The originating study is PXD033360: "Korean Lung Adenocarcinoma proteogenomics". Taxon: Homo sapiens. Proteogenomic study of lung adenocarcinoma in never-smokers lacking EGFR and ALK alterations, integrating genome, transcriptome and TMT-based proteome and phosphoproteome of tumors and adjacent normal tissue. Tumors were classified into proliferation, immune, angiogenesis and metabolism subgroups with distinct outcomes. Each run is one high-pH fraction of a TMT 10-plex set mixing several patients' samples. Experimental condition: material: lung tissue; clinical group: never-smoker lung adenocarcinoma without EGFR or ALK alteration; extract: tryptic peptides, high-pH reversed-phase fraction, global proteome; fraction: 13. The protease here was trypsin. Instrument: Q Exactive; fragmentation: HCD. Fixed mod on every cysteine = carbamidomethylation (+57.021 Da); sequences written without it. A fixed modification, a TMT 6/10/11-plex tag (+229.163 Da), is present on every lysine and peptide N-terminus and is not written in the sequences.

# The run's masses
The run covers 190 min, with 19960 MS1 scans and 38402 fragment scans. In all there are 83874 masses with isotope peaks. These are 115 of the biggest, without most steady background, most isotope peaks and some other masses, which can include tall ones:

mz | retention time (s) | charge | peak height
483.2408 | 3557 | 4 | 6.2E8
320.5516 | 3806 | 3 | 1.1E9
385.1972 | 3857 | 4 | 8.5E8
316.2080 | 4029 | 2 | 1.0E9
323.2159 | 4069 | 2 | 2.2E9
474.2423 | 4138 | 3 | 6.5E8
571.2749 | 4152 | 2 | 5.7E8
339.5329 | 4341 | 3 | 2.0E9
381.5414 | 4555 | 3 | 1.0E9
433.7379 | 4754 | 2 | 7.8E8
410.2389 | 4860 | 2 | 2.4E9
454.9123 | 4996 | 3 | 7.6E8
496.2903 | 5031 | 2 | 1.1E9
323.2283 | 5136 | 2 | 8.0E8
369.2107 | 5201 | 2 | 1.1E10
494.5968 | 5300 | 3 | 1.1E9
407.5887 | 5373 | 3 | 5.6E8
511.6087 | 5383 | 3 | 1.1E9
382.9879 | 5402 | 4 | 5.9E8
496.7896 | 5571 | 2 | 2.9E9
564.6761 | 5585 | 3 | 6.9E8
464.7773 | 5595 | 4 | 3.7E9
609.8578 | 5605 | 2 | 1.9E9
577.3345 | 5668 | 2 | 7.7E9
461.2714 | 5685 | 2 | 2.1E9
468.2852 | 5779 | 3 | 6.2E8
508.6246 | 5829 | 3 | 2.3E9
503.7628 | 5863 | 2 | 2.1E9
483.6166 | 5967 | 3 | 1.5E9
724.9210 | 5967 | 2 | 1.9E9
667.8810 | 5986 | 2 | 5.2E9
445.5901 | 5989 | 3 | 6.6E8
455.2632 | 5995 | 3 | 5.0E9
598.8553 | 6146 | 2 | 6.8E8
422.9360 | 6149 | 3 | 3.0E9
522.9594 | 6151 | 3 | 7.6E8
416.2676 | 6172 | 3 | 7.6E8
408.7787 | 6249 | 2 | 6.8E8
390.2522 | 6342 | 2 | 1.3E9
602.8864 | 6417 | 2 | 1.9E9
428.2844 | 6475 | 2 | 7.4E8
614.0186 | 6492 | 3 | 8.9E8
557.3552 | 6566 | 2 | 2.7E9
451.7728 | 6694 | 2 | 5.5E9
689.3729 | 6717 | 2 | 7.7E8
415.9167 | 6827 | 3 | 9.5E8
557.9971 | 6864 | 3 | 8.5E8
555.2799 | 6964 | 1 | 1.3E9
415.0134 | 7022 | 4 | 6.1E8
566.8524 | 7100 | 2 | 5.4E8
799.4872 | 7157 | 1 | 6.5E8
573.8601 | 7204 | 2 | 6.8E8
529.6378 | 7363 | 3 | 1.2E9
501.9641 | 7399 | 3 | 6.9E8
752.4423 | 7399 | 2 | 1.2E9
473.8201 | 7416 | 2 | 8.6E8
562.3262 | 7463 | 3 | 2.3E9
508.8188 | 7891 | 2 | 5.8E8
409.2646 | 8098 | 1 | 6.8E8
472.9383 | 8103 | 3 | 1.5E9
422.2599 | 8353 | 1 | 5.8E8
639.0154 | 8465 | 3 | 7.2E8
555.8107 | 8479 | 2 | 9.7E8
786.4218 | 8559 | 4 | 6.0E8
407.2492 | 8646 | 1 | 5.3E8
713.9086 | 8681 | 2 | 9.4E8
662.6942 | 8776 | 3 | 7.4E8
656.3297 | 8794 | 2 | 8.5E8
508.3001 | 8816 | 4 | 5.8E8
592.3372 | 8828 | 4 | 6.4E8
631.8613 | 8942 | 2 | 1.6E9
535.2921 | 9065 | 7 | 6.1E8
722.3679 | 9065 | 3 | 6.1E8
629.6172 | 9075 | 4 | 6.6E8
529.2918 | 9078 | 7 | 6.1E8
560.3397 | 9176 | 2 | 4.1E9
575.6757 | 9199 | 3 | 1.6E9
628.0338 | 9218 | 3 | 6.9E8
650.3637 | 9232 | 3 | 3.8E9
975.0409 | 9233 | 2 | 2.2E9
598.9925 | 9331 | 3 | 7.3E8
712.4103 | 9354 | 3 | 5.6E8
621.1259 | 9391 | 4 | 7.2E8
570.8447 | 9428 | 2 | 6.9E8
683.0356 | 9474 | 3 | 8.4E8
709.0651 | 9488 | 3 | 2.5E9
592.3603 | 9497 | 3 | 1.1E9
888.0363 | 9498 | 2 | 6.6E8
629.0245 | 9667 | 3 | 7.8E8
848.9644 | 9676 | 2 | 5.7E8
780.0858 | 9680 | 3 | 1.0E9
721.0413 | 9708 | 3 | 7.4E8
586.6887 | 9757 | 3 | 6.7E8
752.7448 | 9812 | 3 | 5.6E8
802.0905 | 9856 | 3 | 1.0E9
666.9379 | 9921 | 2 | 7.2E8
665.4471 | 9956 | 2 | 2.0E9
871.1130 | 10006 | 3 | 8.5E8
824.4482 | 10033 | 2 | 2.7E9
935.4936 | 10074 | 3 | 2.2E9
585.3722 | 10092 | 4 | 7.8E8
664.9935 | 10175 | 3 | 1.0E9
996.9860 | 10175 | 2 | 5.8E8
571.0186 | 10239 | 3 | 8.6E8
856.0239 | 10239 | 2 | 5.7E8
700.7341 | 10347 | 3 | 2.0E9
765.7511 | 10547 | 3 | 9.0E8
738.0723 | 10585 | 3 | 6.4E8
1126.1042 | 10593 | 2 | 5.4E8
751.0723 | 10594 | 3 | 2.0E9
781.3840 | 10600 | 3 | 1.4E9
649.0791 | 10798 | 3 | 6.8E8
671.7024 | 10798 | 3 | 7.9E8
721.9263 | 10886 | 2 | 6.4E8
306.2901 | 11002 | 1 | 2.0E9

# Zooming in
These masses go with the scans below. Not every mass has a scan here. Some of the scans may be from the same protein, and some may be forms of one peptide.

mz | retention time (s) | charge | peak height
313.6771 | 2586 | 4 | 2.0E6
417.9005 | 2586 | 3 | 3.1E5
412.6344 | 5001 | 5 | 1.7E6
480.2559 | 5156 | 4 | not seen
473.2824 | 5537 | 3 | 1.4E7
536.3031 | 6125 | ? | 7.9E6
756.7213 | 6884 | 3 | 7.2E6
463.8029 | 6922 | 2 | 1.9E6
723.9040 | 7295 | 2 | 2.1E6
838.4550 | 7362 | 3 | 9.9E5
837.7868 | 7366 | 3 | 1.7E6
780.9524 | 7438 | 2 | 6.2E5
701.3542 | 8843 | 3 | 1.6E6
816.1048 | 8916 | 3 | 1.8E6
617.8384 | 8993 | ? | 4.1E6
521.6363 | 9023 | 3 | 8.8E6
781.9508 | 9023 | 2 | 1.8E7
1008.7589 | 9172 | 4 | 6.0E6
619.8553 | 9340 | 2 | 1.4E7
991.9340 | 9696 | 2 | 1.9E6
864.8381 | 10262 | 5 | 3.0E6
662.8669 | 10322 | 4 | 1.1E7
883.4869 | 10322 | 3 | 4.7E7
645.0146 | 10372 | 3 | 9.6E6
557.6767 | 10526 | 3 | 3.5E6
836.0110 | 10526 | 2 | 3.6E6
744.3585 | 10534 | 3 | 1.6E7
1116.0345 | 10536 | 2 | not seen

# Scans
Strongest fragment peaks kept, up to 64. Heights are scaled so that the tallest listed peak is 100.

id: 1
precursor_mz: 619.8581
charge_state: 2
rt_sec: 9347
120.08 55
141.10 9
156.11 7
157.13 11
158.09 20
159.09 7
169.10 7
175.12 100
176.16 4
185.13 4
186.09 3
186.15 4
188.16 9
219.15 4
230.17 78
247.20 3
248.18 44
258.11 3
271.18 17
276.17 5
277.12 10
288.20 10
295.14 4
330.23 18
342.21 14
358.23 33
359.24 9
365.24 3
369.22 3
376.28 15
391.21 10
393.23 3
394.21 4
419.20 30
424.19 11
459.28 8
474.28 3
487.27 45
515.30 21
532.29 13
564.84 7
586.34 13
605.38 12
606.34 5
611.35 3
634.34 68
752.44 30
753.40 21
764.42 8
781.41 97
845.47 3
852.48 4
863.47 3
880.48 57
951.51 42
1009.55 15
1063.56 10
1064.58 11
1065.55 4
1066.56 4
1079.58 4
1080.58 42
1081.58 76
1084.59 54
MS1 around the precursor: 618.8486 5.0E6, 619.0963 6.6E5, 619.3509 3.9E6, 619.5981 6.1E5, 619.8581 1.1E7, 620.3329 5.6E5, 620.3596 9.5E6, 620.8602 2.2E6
Interpreted peaks: imm F (120.08); int AL-CO (157.13); y1-NH3 (158.09); y1 (175.12); int AL (185.13); intact tag (230.17); y2-NH3 (271.18); int EF (277.12); y2 (288.20); int FF (295.14); a1 (330.23); y3-NH3 (342.21); b1 (358.23); y3 (359.24); int FFV (394.21); int EFF (424.19); a2 (459.28); b2 (487.27); y5 (605.38); a3 (606.34); p-NH3++ (611.35); b3 (634.34); y6 (752.44); b4 (781.41); a5 (852.48); y7-H2O (863.47); b5 (880.48); b6 (951.51)
Candidate: QEFFVALR
Assignment confidence: very high
From: Epidermal growth factor receptor substrate 15 (EPS15, P42566)

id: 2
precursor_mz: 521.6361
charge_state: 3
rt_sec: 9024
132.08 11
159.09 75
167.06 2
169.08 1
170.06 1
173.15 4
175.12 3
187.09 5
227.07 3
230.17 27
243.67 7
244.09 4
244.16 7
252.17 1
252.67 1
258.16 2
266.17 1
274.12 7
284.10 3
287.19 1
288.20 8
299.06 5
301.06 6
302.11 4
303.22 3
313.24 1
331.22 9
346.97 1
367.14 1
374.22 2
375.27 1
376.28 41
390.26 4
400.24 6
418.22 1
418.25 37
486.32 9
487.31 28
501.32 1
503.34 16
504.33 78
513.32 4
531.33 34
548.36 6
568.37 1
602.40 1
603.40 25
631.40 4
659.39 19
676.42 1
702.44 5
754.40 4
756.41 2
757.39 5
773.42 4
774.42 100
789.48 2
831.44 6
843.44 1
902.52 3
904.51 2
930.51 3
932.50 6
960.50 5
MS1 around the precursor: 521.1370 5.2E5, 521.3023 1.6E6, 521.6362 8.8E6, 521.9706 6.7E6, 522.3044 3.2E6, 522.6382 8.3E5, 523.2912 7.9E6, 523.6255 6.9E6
Interpreted peaks: imm W (159.09); intact tag (230.17); int QD (244.09); y2-NH3++ (244.16); y2++ (252.67); int DW-CO (274.12); int DW (302.11); a1 (303.22); b1 (331.22); y1 (376.28); a2 (390.26); b2-H2O (400.24); b2 (418.25); y2-H2O (486.32); y2-NH3 (487.31); a3 (503.34); y2 (504.33); b3-H2O (513.32); b3 (531.33); y3 (603.40); a4 (631.40); b4 (659.39); b5-H2O (756.41); b5-NH3 (757.39); b5 (774.42); y4 (789.48); y5 (904.51); a6 (932.50); b6 (960.50)
Candidate: TSIQDWVQK
Assignment confidence: very high
From: Haptoglobin (HP, P00738)

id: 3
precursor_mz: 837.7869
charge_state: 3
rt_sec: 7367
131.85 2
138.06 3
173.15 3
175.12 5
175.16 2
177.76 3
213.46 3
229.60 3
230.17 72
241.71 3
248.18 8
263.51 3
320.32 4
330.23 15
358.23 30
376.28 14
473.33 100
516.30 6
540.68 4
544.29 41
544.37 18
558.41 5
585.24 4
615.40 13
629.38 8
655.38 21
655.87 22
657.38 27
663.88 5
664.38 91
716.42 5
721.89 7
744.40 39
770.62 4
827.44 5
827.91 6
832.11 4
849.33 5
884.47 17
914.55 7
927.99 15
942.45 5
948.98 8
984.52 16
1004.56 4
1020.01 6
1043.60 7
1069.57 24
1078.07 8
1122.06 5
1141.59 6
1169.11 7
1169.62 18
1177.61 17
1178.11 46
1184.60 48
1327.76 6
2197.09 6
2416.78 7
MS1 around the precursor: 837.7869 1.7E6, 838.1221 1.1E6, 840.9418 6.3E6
Interpreted peaks: intact tag (230.17); a1 (330.23); b1 (358.23); y1 (376.28); y2 (473.33); a3 (516.30); b3 (544.29); y3 (544.37); y4 (615.40); a4 (629.38); y10-H2O++ (655.38); y10-NH3++ (655.87); b4 (657.38); y10++ (664.38); a5 (716.42); y11++ (721.89); b5 (744.40); y13-NH3++ (827.44); b13++ (827.91); p-NH3+++ (832.11); y7 (914.55); y15++ (927.99); b15++ (948.98); b17++ (1020.01); y8 (1043.60); b8 (1069.57); b9 (1184.60); y10 (1327.76)
Candidate: QGELSPVEDQREGLEAAPK
Assignment confidence: very high
From: Epithelial-stromal interaction protein 1 (EPSTI1, Q96J88)

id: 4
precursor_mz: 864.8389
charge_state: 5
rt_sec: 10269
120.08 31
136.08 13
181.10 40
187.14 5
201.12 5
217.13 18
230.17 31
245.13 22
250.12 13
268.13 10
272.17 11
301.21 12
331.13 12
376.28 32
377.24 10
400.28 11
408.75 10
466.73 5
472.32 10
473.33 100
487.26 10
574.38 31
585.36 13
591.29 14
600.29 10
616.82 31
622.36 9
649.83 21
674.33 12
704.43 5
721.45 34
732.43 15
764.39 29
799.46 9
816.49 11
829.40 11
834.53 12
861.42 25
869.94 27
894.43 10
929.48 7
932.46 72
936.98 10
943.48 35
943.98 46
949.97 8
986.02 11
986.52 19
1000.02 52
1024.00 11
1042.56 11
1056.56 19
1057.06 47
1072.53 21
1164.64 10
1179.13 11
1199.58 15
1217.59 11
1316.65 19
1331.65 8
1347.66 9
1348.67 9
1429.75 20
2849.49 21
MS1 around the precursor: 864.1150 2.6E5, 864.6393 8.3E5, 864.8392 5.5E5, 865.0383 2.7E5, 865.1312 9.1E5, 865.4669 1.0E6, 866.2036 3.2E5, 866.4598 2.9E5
Interpreted peaks: imm F (120.08); intact tag (230.17); y2 (272.17); b1 (301.21); b2 (400.28); y6++ (408.75); int PFLE (487.26); b4 (585.36); y10++ (616.82); y11++ (674.33); a5 (704.43); b5 (732.43); y6-NH3 (799.46); y6 (816.49); b14++ (869.94); b15++ (943.48); b15++ isotope (943.98); b16++ (1000.02); b17++ (1056.56); b17++ isotope (1057.06); y11 (1347.66); b11-H2O (1348.67)
Candidate: AVQGFFTSNNATRDFLLPFLEEPM[Oxidation]DTEADLQFRPR as its M+2 isotope
Assignment confidence: moderate
Other possibilities: AVQGFFTSNNATRDFLLP[Oxidation]FLEEPMDTEADLQFRPR as its M+2 isotope (very low); AVQGFFTSNNATRDFLLPFLEEP[Oxidation]MDTEADLQFRPR as its M+2 isotope (very low)
From: 26S proteasome non-ATPase regulatory subunit 3 (PSMD3, O43242)

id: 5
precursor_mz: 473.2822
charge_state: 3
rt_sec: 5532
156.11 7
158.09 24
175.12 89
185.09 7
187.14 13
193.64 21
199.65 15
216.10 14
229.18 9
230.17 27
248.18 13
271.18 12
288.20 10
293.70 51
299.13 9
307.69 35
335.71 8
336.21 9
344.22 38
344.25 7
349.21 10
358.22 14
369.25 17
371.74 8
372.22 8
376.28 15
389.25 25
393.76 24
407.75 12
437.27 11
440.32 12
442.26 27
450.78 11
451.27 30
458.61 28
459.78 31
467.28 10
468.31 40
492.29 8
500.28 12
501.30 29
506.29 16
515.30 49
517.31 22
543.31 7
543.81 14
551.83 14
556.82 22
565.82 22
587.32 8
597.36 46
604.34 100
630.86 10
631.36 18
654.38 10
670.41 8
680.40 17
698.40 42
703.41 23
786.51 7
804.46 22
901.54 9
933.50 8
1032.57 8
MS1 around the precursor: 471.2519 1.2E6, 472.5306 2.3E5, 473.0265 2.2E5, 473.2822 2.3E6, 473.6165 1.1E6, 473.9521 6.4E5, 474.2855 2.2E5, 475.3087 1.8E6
Interpreted peaks: y1-NH3 (158.09); y1 (175.12); b1++ (193.64); int SQ (216.10); intact tag (230.17); y2-NH3 (271.18); y2 (288.20); b3++ (307.69); b4-H2O++ (349.21); b4++ (358.22); y3-NH3 (372.22); y3 (389.25); b5++ (407.75); b6-H2O++ (442.26); b6++ (451.27); p-H2O+++ (467.28); b2-NH3 (468.31); y4-NH3 (500.28); b7-H2O++ (506.29); b7++ (515.30); y4 (517.31); b8-H2O++ (556.82); b8++ (565.82); y5-NH3 (587.32); b3-NH3 (597.36); y5 (604.34); b4-NH3 (698.40); y6 (703.41); y7 (804.46); b6 (901.54); y8 (933.50); y9 (1032.57)
Candidate: RVETVSQTLR
Assignment confidence: very high
From: Rho GTPase-activating protein 18 (ARHGAP18, Q8N392)

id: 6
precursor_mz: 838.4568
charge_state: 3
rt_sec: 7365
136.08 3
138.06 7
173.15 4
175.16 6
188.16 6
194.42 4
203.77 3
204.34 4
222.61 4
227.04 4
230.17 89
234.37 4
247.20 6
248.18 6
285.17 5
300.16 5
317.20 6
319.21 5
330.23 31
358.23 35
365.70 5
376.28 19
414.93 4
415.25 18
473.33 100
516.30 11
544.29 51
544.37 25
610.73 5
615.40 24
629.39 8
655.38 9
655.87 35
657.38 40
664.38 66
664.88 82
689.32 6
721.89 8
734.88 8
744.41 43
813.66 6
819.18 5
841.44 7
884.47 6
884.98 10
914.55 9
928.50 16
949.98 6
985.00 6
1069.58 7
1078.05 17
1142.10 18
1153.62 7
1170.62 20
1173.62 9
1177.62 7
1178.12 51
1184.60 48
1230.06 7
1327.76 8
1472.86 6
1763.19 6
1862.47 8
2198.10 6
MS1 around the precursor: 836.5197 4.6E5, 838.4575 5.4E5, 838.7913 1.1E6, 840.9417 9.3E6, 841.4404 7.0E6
Interpreted peaks: intact tag (230.17); int QR (285.17); int GEL (300.16); a1 (330.23); b1 (358.23); y1 (376.28); b2 (415.25); y2 (473.33); a3 (516.30); b3 (544.29); y3 (544.37); y4 (615.40); a4 (629.39); y10-H2O++ (655.38); y10-NH3++ (655.87); b4 (657.38); y10++ (664.38); y10++ isotope (664.88); y11++ (721.89); b11++ (734.88); b5 (744.41); y7 (914.55); b8 (1069.58); b9 (1184.60); y10 (1327.76)
Candidate: QGELSPVEDQREGLEAAPK as its M+2 isotope
Assignment confidence: very high
From: Epithelial-stromal interaction protein 1 (EPSTI1, Q96J88)

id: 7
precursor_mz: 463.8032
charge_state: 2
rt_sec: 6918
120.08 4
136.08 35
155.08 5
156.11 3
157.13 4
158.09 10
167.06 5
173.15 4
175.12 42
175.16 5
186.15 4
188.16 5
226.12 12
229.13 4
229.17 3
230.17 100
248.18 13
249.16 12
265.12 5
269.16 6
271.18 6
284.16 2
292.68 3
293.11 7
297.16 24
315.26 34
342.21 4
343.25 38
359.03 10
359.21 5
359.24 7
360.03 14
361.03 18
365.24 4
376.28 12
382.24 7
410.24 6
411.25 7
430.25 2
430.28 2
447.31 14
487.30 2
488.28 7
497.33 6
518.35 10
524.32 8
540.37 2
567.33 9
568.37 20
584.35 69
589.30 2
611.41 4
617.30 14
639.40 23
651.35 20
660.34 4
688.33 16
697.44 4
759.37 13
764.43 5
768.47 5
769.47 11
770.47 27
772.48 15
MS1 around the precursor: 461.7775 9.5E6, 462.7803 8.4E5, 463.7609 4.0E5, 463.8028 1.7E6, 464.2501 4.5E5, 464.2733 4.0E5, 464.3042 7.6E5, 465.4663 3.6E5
Interpreted peaks: y1-NH3 (158.09); y1 (175.12); int PGA (226.12); intact tag (230.17); y2-NH3 (271.18); y6++ (292.68); int PGAA (297.16); a1 (315.26); y3-NH3 (342.21); b1 (343.25); y3 (359.24); int PGAAI (410.24); y4 (430.28); y5 (487.30); b3 (497.33); a4 (540.37); y6-NH3 (567.33); b4 (568.37); y6 (584.35); a5 (611.41); b5 (639.40)
Candidate: IPGAAIR
Assignment confidence: very high
From: Rho GTPase-activating protein 18 (ARHGAP18, Q8N392)

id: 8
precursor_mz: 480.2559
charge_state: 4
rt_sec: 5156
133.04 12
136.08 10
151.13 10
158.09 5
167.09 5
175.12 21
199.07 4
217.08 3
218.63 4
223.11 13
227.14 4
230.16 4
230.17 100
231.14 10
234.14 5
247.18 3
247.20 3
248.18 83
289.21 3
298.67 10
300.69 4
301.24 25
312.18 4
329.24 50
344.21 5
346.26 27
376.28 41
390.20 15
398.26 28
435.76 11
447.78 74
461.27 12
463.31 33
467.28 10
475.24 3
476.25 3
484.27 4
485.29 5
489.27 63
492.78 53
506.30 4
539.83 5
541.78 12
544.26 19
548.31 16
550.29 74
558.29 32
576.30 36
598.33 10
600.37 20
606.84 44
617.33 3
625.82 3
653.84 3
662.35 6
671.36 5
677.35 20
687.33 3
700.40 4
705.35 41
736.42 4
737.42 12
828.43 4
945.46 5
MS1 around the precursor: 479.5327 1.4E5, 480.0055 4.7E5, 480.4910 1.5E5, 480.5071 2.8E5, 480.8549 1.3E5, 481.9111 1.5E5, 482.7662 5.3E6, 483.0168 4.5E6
Interpreted peaks: imm C(cam) (133.04); int SE-H2O (199.07); int SE (217.08); intact tag (230.17); y3++ (300.69); a1 (301.24); b1 (329.24); y1 (376.28); y5++ (435.76); a2 (461.27); y2 (463.31); y6-NH3++ (484.27); b2 (489.27); y6++ (492.78); y7-NH3++ (541.78); a3 (548.31); y7++ (550.29); b3-H2O (558.29); b3 (576.30); y8-NH3++ (598.33); y3 (600.37); y8++ (606.84); y9-H2O++ (662.35); y9++ (671.36); a4 (677.35); b4-H2O (687.33); b4 (705.35)
Candidate: VCSELDNNRHSK as its M+1 isotope
Assignment confidence: very high
From: Epidermal growth factor receptor substrate 15 (EPS15, P42566)

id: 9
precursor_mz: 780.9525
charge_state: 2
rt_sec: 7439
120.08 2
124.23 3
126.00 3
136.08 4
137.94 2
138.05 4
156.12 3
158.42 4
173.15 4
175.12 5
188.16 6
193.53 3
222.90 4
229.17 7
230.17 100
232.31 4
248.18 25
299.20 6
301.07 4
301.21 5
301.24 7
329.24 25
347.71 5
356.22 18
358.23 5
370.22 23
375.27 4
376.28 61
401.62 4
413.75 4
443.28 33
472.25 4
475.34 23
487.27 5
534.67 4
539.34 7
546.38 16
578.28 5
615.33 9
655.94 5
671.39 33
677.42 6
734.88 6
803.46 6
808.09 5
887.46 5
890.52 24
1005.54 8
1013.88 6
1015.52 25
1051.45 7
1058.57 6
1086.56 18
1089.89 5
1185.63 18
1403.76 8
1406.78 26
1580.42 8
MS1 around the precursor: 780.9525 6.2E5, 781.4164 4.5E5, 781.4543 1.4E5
Interpreted peaks: intact tag (230.17); a1 (301.24); b1 (329.24); y1 (376.28); b2 (443.28); y2 (475.34); b3-NH3 (539.34); y3 (546.38); b4 (671.39); b6 (887.46); y6 (890.52); y7 (1005.54); b7 (1015.52); a8 (1058.57); b8 (1086.56); b9 (1185.63)
Candidate: VNLDSEQAVK
Assignment confidence: very high
From: DNA polymerase delta subunit 3 (POLD3, Q15054)

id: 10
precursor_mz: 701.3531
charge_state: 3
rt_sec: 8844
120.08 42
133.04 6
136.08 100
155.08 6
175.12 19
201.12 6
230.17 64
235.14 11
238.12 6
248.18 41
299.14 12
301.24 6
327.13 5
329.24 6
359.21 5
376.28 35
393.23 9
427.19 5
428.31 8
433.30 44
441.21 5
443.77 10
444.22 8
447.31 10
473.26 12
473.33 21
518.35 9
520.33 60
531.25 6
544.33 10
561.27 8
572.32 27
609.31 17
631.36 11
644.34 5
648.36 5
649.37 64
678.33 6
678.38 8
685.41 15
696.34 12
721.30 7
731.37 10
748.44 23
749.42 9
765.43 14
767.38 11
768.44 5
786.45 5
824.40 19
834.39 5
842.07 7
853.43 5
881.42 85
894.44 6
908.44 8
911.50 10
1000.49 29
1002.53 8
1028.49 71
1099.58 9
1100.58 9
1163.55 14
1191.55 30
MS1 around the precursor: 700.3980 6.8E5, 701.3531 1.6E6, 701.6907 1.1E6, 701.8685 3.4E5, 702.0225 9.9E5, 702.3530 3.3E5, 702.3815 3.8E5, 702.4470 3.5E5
Interpreted peaks: imm F (120.08); imm Y (136.08); intact tag (230.17); int YY-CO (299.14); int YY (327.13); y1 (376.28); b1 (393.23); y2 (433.30); y3 (520.33); b3 (609.31); y4-H2O (631.36); y4 (649.37); b4-H2O (678.33); b4 (696.34); y5 (748.44); b5 (767.38); b6 (824.40); a7 (853.43); b7 (881.42); y6 (911.50); a8 (1000.49); b8 (1028.49); a9 (1163.55); b9 (1191.55)
Candidate: YSESAGGFYYVESGK
Assignment confidence: very high
From: Nuclear pore complex protein Nup160 (NUP160, Q12769)

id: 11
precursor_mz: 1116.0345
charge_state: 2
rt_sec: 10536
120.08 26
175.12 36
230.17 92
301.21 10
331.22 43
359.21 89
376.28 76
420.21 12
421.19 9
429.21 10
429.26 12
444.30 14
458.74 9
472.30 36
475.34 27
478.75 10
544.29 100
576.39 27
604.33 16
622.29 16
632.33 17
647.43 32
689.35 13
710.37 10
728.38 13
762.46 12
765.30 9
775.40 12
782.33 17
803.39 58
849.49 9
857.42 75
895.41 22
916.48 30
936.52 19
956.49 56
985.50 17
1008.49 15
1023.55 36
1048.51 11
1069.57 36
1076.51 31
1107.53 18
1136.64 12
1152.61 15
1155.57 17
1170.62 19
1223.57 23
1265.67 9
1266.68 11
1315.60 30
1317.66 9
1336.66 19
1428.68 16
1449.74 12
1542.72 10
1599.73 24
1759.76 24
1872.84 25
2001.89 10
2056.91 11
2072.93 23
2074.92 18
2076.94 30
Interpreted peaks: imm F (120.08); y1 (175.12); intact tag (230.17); a1 (331.22); b1 (359.21); int LCF (421.19); a2 (444.30); b2 (472.30); a3 (604.33); y5 (622.29); b3 (632.33); b4 (689.35); y6-NH3 (765.30); a5 (775.40); y6 (782.33); b5 (803.39); y7 (895.41); b6 (916.48); y8 (1008.49); a7 (1048.51); b7 (1076.51); p-NH3++ (1107.53); y9 (1155.57); b8 (1223.57); y10 (1315.60); b9 (1336.66); y11 (1428.68); b10 (1449.74); y12 (1542.72); y13 (1599.73); y14 (1759.76); y15 (1872.84)
Candidate: ELCGNLCFLLCGFNER
Assignment confidence: very high
From: Lysosomal acid lipase/cholesteryl ester hydrolase (LIPA, P38571)

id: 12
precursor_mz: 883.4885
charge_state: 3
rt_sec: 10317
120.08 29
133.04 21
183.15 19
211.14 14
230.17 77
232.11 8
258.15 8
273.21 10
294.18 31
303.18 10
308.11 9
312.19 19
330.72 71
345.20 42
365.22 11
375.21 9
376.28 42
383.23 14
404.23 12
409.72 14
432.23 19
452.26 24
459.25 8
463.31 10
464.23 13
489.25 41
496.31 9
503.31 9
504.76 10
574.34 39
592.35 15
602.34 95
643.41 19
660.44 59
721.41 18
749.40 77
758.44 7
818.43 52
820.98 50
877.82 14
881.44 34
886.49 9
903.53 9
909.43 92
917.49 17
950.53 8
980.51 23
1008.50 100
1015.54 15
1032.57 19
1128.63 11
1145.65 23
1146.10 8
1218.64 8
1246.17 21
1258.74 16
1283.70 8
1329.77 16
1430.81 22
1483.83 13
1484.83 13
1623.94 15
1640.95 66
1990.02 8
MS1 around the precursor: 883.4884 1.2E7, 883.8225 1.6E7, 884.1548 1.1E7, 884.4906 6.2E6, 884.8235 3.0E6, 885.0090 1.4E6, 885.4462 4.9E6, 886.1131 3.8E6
Interpreted peaks: imm F (120.08); imm C(cam) (133.04); int PL-CO (183.15); int PL (211.14); intact tag (230.17); int SGL (258.15); int PLT-H2O (294.18); int FC (308.11); int PLT (312.19); y3++ (330.72); b1 (345.20); y1 (376.28); int PLTA (383.23); a2 (404.23); b2 (432.23); y5++ (452.26); b3 (489.25); int PLTAL (496.31); a4 (574.34); b4 (602.34); y3-NH3 (643.41); y3 (660.44); a5 (721.41); b5 (749.40); y4-NH3 (758.44); y12++ (820.98); p-NH3+++ (877.82); a6 (881.44); y5-NH3 (886.49); y5 (903.53); b6 (909.43); y14++ (950.53); a7 (980.51); b7 (1008.50); y6-NH3 (1015.54); y6 (1032.57); y7-NH3 (1128.63); y7 (1145.65); b9 (1218.64); y8 (1258.74); y9 (1329.77); y10 (1430.81); y12-NH3 (1623.94); y12 (1640.95)
Candidate: DSGLFCVPLTALLEQDQRK
Assignment confidence: very high
From: Rho GTPase-activating protein 18 (ARHGAP18, Q8N392)

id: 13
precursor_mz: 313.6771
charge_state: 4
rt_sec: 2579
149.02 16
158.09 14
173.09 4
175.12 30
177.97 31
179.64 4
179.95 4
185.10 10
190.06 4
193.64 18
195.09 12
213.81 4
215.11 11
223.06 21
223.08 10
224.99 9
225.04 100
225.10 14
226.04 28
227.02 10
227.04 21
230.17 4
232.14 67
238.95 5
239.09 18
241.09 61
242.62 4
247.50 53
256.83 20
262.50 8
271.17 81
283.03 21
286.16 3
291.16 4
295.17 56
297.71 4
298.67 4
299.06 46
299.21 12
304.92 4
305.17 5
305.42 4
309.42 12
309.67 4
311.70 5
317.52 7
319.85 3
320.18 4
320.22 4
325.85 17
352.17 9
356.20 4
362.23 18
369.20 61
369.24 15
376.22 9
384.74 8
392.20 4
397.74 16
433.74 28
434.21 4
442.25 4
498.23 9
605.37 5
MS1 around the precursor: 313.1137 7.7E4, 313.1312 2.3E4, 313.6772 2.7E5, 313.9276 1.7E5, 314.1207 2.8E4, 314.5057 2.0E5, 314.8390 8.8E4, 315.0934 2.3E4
Interpreted peaks: y1-NH3 (158.09); y1 (175.12); y3++ (185.10); b1++ (193.64); b3+++ (213.81); y2-NH3 (215.11); intact tag (230.17); y2 (232.14); y4++ (242.62); b4+++ (256.83); b5+++ (295.17); p-NH3++++ (309.42); p-NH3++++ isotope (309.67); b3-NH3++ (311.70); b3++ (320.22); y3-NH3 (352.17); y3 (369.20); b4-NH3++ (376.22); b4++ (384.74); b5-NH3++ (433.74); b5++ (442.25); int PRED (498.23)
Candidate: RPREDHGR
Assignment confidence: very high
From: Heterogeneous nuclear ribonucleoprotein U (HNRNPU, Q00839)

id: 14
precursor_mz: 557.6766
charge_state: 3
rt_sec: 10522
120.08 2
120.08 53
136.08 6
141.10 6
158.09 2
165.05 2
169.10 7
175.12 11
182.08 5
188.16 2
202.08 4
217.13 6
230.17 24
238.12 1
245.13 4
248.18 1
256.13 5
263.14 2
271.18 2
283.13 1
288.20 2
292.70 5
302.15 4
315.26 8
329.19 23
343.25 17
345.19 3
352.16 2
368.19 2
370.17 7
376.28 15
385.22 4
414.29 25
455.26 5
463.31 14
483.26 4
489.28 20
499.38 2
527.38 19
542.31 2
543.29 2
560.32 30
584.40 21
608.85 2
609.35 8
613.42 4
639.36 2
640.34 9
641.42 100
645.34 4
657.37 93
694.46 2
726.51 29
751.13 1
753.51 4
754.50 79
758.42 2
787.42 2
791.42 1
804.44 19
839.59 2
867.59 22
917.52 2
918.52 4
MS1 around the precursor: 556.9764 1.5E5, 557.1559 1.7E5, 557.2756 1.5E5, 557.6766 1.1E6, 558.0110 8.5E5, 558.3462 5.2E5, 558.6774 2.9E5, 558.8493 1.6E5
Interpreted peaks: imm F (120.08); int PA-CO (141.10); y1-NH3 (158.09); int PA (169.10); y1 (175.12); int SN (202.08); int FP-CO (217.13); intact tag (230.17); int PAS-H2O (238.12); int FP (245.13); int PAS (256.13); y2-NH3 (271.18); y2 (288.20); a1 (315.26); y6++ (329.19); b1 (343.25); int PASN (370.17); y3-NH3 (385.22); b2 (414.29); int PASNL (483.26); y4 (489.28); a3 (499.38); b3 (527.38); y5-H2O (542.31); y5-NH3 (543.29); y5 (560.32); b4 (584.40); a5 (613.42); y6-H2O (639.36); y6-NH3 (640.34); b5 (641.42); y6 (657.37); a6 (726.51); b6 (754.50); y7 (804.44); a7 (839.59); b7 (867.59); y8 (917.52)
Candidate: IALGGLLFPASNLR
Assignment confidence: very high
From: Sex hormone-binding globulin (SHBG, P04278)

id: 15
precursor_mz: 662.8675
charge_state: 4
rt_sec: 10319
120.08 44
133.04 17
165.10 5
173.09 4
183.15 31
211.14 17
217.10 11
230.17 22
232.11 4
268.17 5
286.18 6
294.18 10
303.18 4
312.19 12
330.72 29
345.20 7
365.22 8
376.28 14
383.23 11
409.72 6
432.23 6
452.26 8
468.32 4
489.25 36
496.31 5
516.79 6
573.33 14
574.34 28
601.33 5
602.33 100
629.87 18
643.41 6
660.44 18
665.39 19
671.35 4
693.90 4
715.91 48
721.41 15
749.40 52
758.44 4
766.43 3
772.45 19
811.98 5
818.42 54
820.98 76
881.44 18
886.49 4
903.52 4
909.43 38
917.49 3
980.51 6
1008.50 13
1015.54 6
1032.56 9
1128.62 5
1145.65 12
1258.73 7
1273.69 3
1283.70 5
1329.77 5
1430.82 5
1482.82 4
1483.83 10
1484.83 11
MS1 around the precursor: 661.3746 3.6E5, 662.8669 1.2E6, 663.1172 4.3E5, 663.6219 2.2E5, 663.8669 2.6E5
The same neutral mass as scan 12, in a different charge state and at about the same time. Recurring here: scan 12's y5, y5++, y6, y7, y8, y9, y10 and y12++.
Interpreted peaks: imm F (120.08); imm C(cam) (133.04); int TA (173.09); int PL-CO (183.15); int PL (211.14); intact tag (230.17); int LTA-H2O (268.17); int LTA (286.18); int PLT-H2O (294.18); int PLT (312.19); y3++ (330.72); b1 (345.20); y1 (376.28); int PLTA (383.23); b2 (432.23); y5++ (452.26); b3 (489.25); int PLTAL (496.31); y6++ (516.79); y7++ (573.33); a4 (574.34); b4 (602.33); y8++ (629.87); y3-NH3 (643.41); y3 (660.44); y9++ (665.39); y10++ (715.91); a5 (721.41); b5 (749.40); y4-NH3 (758.44); y11++ (772.45); y12-H2O++ (811.98); y12++ (820.98); a6 (881.44); y5-NH3 (886.49); y5 (903.52); b6 (909.43); a7 (980.51); b7 (1008.50); y6-NH3 (1015.54); y6 (1032.56); y7-NH3 (1128.62); y7 (1145.65); y8 (1258.73); y9 (1329.77); y10 (1430.82)
Candidate: DSGLFCVPLTALLEQDQRK
Assignment confidence: very high
From: Rho GTPase-activating protein 18 (ARHGAP18, Q8N392)

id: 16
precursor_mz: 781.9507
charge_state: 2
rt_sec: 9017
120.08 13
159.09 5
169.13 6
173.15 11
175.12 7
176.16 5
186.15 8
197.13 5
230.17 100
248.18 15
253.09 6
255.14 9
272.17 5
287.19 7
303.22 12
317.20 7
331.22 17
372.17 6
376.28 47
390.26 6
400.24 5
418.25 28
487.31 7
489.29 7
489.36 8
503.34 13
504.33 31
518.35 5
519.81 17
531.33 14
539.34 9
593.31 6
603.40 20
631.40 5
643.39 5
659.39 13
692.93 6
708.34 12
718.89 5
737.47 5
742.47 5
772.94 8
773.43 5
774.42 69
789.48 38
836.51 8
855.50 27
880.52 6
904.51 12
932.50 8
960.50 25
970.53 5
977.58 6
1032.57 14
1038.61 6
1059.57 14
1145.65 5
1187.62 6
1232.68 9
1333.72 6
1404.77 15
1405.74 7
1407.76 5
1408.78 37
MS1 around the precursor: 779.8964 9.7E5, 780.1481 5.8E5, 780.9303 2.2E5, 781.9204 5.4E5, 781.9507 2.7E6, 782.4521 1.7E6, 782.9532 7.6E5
The same neutral mass as scan 2, in a different charge state and at about the same time. Shared peaks include that scan's b4, b5, b6, y1, y2, y3, y4 and y5.
Interpreted peaks: imm W (159.09); intact tag (230.17); a1 (303.22); b1 (331.22); y1 (376.28); a2 (390.26); b2-H2O (400.24); b2 (418.25); y2-NH3 (487.31); a3 (503.34); y2 (504.33); b3 (531.33); y3 (603.40); a4 (631.40); b4 (659.39); p-H2O++ (772.94); b5 (774.42); y4 (789.48); y5 (904.51); a6 (932.50); b6 (960.50); y6 (1032.57); b7 (1059.57); y7 (1145.65); b8 (1187.62); y8 (1232.68)
Candidate: TSIQDWVQK
Assignment confidence: very high
From: Haptoglobin (HP, P00738)

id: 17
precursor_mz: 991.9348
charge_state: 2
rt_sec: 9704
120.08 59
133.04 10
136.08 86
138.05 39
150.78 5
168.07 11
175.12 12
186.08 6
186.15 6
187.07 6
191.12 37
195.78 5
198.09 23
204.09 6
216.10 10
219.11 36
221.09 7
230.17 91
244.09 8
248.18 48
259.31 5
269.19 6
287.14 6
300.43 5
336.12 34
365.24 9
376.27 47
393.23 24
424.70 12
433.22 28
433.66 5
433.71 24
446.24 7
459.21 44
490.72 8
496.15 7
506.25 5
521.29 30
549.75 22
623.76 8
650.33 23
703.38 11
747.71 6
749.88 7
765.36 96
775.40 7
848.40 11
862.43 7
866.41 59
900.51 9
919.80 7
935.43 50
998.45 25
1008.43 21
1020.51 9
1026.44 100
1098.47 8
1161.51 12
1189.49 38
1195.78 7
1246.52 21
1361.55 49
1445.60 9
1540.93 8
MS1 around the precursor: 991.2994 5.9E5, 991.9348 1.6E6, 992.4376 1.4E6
Interpreted peaks: imm F (120.08); imm C(cam) (133.04); imm Y (136.08); int DA (187.07); int AF-CO (191.12); int AGS-H2O (198.09); int AGS (216.10); int AF (219.11); int YG (221.09); intact tag (230.17); int GDA (244.09); int AGSA (287.14); int YGD (336.12); a1 (365.24); b1 (393.23); int CYGD (496.15); b2 (521.29); b3 (650.33); b4 (765.36); b5-H2O (848.40); b5 (866.41); a6 (998.45); b6-H2O (1008.43); b6 (1026.44); a7 (1161.51); b7 (1189.49); b8 (1246.52); b9 (1361.55)
Candidate: YQEDTCYGDAGSAFAV
Assignment confidence: very high
From: Haptoglobin (HP, P00738) (or a close relative)

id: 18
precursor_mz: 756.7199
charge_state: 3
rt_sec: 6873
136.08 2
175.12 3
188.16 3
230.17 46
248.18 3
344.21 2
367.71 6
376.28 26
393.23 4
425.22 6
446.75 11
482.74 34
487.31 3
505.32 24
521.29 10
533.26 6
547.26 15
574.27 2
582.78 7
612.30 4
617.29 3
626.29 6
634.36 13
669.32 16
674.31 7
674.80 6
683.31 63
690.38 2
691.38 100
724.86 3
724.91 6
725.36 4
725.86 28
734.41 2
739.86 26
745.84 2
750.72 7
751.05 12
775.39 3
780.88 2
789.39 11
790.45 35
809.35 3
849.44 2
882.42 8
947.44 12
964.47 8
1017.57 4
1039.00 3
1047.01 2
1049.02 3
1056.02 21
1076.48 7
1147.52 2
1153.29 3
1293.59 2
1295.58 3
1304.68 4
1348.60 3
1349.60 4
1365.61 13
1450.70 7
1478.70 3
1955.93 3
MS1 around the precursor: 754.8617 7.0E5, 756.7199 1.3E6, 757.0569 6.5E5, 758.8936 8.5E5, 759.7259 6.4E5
Interpreted peaks: imm Y (136.08); intact tag (230.17); b4++ (367.71); y1 (376.28); b1 (393.23); b5++ (425.22); b6++ (482.74); y2-H2O (487.31); y2 (505.32); b2 (521.29); b7++ (547.26); b8-NH3++ (574.27); b8++ (582.78); b9-H2O++ (617.29); b9++ (626.29); y3 (634.36); b10-H2O++ (674.31); b10-NH3++ (674.80); b10++ (683.31); y4 (691.38); b4 (734.41); b11++ (739.86); p-H2O+++ (750.72); p-NH3+++ (751.05); b12-NH3++ (780.88); b12++ (789.39); y5 (790.45); b5 (849.44); b14++ (882.42); b6-NH3 (947.44); b6 (964.47); y7 (1017.57); b7-NH3 (1076.48); b8-NH3 (1147.52); y10 (1304.68); b10-NH3 (1348.60); b10-NH3 isotope (1349.60); a11 (1450.70); b11 (1478.70)
Candidate: YQGRDDEASNLVGEEK
Assignment confidence: very high
From: Rho GTPase-activating protein 18 (ARHGAP18, Q8N392)

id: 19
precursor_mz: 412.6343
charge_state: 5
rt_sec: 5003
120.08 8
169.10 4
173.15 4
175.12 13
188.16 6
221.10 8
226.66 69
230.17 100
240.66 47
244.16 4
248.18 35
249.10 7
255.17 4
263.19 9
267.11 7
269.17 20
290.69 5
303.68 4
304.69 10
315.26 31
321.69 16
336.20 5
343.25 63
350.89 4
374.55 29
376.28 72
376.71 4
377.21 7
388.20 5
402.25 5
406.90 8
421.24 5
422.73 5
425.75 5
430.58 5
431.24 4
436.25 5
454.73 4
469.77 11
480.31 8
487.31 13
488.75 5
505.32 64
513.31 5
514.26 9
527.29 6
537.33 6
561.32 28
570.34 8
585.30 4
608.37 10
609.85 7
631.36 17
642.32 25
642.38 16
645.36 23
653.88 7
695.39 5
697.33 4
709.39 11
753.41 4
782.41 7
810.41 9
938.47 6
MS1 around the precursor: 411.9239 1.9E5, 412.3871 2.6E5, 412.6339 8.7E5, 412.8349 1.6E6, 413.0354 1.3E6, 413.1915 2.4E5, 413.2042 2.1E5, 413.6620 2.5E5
Interpreted peaks: int PA (169.10); intact tag (230.17); b2++ (240.66); y2-H2O++ (244.16); int HE-H2O (249.10); int HE (267.11); b3++ (269.17); b4++ (304.69); a1 (315.26); y3++ (321.69); b7+++ (336.20); b1 (343.25); b8+++ (374.55); y1 (376.28); y4-H2O++ (376.71); y4-NH3++ (377.21); b9+++ (406.90); y5++ (421.24); b6++ (425.75); b10+++ (430.58); y6++ (469.77); b2 (480.31); y2-H2O (487.31); y2 (505.32); int IERD (514.26); b3 (537.33); b8++ (561.32); b4 (608.37); b9++ (609.85); y3 (642.38); b10++ (645.36); b11++ (709.39); y4-NH3 (753.41)
Candidate: LHGAIERDPAQHEK
Assignment confidence: very high
From: SWI/SNF-related matrix-associated actin-dependent regulator of chromatin subfamily E member 1-related (HMG20B, Q9P0W2)

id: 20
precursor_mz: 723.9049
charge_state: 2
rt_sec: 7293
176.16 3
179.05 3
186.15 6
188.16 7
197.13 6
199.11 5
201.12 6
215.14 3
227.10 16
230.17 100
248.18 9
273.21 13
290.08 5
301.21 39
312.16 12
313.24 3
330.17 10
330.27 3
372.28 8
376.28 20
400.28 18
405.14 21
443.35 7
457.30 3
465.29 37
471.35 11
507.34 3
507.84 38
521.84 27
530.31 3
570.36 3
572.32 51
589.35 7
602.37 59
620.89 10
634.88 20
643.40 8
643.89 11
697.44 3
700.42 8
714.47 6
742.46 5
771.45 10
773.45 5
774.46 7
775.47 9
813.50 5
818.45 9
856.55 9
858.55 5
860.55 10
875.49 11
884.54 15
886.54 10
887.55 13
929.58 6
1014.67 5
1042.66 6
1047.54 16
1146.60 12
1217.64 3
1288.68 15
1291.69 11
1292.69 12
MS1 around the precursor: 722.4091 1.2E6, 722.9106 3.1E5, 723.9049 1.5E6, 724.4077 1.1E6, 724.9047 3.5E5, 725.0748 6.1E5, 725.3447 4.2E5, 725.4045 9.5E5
Interpreted peaks: y1 (179.05); intact tag (230.17); a1 (273.21); y2-H2O (290.08); b1 (301.21); a2 (372.28); b2 (400.28); y3 (405.14); b3 (457.30); b5++ (465.29); b6++ (521.84); int GDK (530.31); b7++ (570.36); b4 (572.32); b8++ (634.88); int GDKL (643.40); int KLPE (697.44); y5 (875.49); b5 (929.58); a6 (1014.67); b6 (1042.66); y7 (1047.54); y8 (1146.60)
Candidate: AVGDKLPEC
Assignment confidence: very high
From: Haptoglobin (HP, P00738) (or a close relative)

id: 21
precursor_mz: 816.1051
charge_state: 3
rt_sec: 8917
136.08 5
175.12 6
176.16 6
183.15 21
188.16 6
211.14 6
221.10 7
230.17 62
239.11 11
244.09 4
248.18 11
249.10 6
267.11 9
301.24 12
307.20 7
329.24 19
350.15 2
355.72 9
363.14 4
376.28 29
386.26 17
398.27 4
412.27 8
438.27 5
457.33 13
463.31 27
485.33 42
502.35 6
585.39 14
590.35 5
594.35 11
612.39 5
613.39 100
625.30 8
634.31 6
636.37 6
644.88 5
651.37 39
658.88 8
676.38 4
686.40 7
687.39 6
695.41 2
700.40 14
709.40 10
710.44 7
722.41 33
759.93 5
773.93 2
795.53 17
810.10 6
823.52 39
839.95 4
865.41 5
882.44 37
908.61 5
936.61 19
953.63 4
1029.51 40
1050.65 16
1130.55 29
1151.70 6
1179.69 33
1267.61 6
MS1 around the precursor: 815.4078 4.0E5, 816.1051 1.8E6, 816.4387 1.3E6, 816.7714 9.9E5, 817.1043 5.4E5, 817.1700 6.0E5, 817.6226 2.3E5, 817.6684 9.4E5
Interpreted peaks: int PI-CO (183.15); int PI (211.14); int HT-H2O (221.10); intact tag (230.17); int HT (239.11); int NE (244.09); int EH-H2O (249.10); int EH (267.11); a1 (301.24); b1 (329.24); y1 (376.28); b2 (386.26); int VQPI (438.27); a3 (457.33); y2 (463.31); b3 (485.33); a4 (585.39); y3 (594.35); b4 (613.39); y9-H2O++ (625.30); y9++ (634.31); y4 (651.37); b10++ (658.88); b11-H2O++ (700.40); b11++ (709.40); b5 (710.44); y5 (722.41); b12-H2O++ (773.93); a6 (795.53); p-H2O+++ (810.10); b6 (823.52); y6-NH3 (865.41); y6 (882.44); a7 (908.61); b7 (936.61); y7 (1029.51); b8 (1050.65); y8 (1130.55); a9 (1151.70); b9 (1179.69); y9 (1267.61)
Candidate: VGVQPILNEHTFCAGMSK
Assignment confidence: very high
From: Haptoglobin (HP, P00738)

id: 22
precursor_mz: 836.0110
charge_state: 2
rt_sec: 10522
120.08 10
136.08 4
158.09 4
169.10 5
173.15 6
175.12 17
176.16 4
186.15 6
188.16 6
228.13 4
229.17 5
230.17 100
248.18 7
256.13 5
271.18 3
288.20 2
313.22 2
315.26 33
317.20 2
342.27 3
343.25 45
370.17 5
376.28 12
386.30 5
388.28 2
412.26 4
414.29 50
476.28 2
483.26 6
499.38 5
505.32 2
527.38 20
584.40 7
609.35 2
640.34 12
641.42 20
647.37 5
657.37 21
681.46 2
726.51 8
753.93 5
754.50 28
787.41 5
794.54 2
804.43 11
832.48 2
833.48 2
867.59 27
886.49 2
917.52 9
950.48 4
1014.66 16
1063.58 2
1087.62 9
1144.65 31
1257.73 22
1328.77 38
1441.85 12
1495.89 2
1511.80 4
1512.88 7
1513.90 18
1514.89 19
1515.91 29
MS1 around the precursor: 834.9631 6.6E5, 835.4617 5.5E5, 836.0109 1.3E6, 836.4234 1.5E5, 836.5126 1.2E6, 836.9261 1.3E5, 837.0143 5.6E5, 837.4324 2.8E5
The same neutral mass as scan 14, at another charge and at about the same time. Shared peaks include scan 14's b5, b6, b7, y1, y2, y6, y7 and y8.
Interpreted peaks: imm F (120.08); y1-NH3 (158.09); int PA (169.10); y1 (175.12); int NL (228.13); intact tag (230.17); int PAS (256.13); y2-NH3 (271.18); y2 (288.20); a1 (315.26); b1 (343.25); int PASN (370.17); a2 (386.30); b2 (414.29); int PASNL (483.26); a3 (499.38); b3 (527.38); b4 (584.40); y6-NH3 (640.34); b5 (641.42); y6 (657.37); a6 (726.51); b6 (754.50); y7-NH3 (787.41); y7 (804.43); b7 (867.59); y8 (917.52); b8 (1014.66); y10 (1087.62); y11 (1144.65); y12 (1257.73); y13 (1328.77)
Candidate: IALGGLLFPASNLR
Assignment confidence: very high
From: Sex hormone-binding globulin (SHBG, P04278)

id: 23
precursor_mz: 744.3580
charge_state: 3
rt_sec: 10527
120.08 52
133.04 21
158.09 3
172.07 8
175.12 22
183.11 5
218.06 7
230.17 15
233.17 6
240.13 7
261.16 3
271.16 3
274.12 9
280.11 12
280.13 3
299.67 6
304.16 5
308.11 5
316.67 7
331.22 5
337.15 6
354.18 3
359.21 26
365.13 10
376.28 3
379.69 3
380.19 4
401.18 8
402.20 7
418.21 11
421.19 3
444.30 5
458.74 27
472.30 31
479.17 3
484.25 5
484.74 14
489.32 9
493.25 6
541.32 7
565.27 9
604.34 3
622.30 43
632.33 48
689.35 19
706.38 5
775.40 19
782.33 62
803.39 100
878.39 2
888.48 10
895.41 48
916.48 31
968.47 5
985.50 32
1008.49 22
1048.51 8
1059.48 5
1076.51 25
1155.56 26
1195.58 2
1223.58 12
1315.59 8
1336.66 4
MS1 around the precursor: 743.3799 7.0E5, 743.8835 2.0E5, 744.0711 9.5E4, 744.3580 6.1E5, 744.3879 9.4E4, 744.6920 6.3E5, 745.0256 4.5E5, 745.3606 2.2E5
The same neutral mass as scan 11, at another charge and at about the same time. Recurring here: scan 11's b9, y1, y5, y6, y7, y8, y9 and y10.
Interpreted peaks: imm F (120.08); imm C(cam) (133.04); y1-NH3 (158.09); int GN (172.07); y1 (175.12); int CG (218.06); intact tag (230.17); int FL-CO (233.17); int FL (261.16); int LC (274.12); int CF-CO (280.11); y2 (304.16); int CF (308.11); a1 (331.22); b1 (359.21); int CGF (365.13); y3-NH3 (401.18); y3 (418.21); int LCF (421.19); a2 (444.30); b2 (472.30); int CGFN (479.17); y4 (565.27); a3 (604.34); y5 (622.30); b3 (632.33); b4 (689.35); a5 (775.40); y6 (782.33); b5 (803.39); y7-NH3 (878.39); a6 (888.48); y7 (895.41); b6 (916.48); y8 (1008.49); a7 (1048.51); b7-NH3 (1059.48); b7 (1076.51); y9 (1155.56); a8 (1195.58); b8 (1223.58); y10 (1315.59); b9 (1336.66)
Candidate: ELCGNLCFLLCGFNER
Assignment confidence: very high
From: Lysosomal acid lipase/cholesteryl ester hydrolase (LIPA, P38571)

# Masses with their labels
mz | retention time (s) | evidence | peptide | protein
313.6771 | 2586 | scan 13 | RPREDHGR | HNRNPU
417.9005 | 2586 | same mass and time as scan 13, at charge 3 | RPREDHGR | HNRNPU
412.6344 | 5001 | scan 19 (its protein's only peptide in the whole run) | LHGAIERDPAQHEK | HMG20B (rests on one peptide)
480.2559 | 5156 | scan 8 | VCSELDNNRHSK as its M+1 isotope | EPS15
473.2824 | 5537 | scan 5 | RVETVSQTLR | ARHGAP18
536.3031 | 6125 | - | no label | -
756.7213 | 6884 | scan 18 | YQGRDDEASNLVGEEK | ARHGAP18
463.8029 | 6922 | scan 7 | IPGAAIR | ARHGAP18
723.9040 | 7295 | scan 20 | AVGDKLPEC | HP (or a close relative)
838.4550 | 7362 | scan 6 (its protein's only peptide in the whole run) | QGELSPVEDQREGLEAAPK as its M+2 isotope | EPSTI1 (rests on one peptide)
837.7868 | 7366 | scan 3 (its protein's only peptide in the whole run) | QGELSPVEDQREGLEAAPK | EPSTI1 (rests on one peptide)
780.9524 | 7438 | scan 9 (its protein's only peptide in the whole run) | VNLDSEQAVK | POLD3 (rests on one peptide)
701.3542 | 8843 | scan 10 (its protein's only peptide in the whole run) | YSESAGGFYYVESGK | NUP160 (rests on one peptide)
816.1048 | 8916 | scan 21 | VGVQPILNEHTFCAGMSK | HP
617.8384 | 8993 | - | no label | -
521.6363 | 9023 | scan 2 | TSIQDWVQK | HP
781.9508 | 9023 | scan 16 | TSIQDWVQK | HP
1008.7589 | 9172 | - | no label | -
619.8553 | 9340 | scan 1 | QEFFVALR | EPS15
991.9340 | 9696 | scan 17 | YQEDTCYGDAGSAFAV | HP (or a close relative)
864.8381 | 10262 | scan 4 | AVQGFFTSNNATRDFLLPFLEEPM[Oxidation]DTEADLQFRPR as its M+2 isotope (site uncertain) | PSMD3
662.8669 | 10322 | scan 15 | DSGLFCVPLTALLEQDQRK | ARHGAP18
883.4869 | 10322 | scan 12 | DSGLFCVPLTALLEQDQRK | ARHGAP18
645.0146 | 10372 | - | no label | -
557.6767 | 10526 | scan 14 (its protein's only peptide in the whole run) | IALGGLLFPASNLR | SHBG (rests on one peptide)
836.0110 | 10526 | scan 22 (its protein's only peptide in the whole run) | IALGGLLFPASNLR | SHBG (rests on one peptide)
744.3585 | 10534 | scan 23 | ELCGNLCFLLCGFNER | LIPA
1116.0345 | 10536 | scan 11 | ELCGNLCFLLCGFNER | LIPA

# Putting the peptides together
- Scans 1 and 8: 2 peptides of Epidermal growth factor receptor substrate 15 (EPS15, P42566). These scans cover residues 71-78 and 585-596 of its 896 residues.
- Scans 2, 16, 17, 20 and 21: 4 peptides of Haptoglobin (HP, P00738). These scans cover residues 78-86, 328-361 and 393-401 of its 406 residues. 2 of the peptides could also come from a close relative.
- Scans 5, 7, 12, 15 and 18: 4 peptides of Rho GTPase-activating protein 18 (ARHGAP18, Q8N392). These scans cover residues 151-160, 201-216, 318-336 and 366-372 of its 663 residues.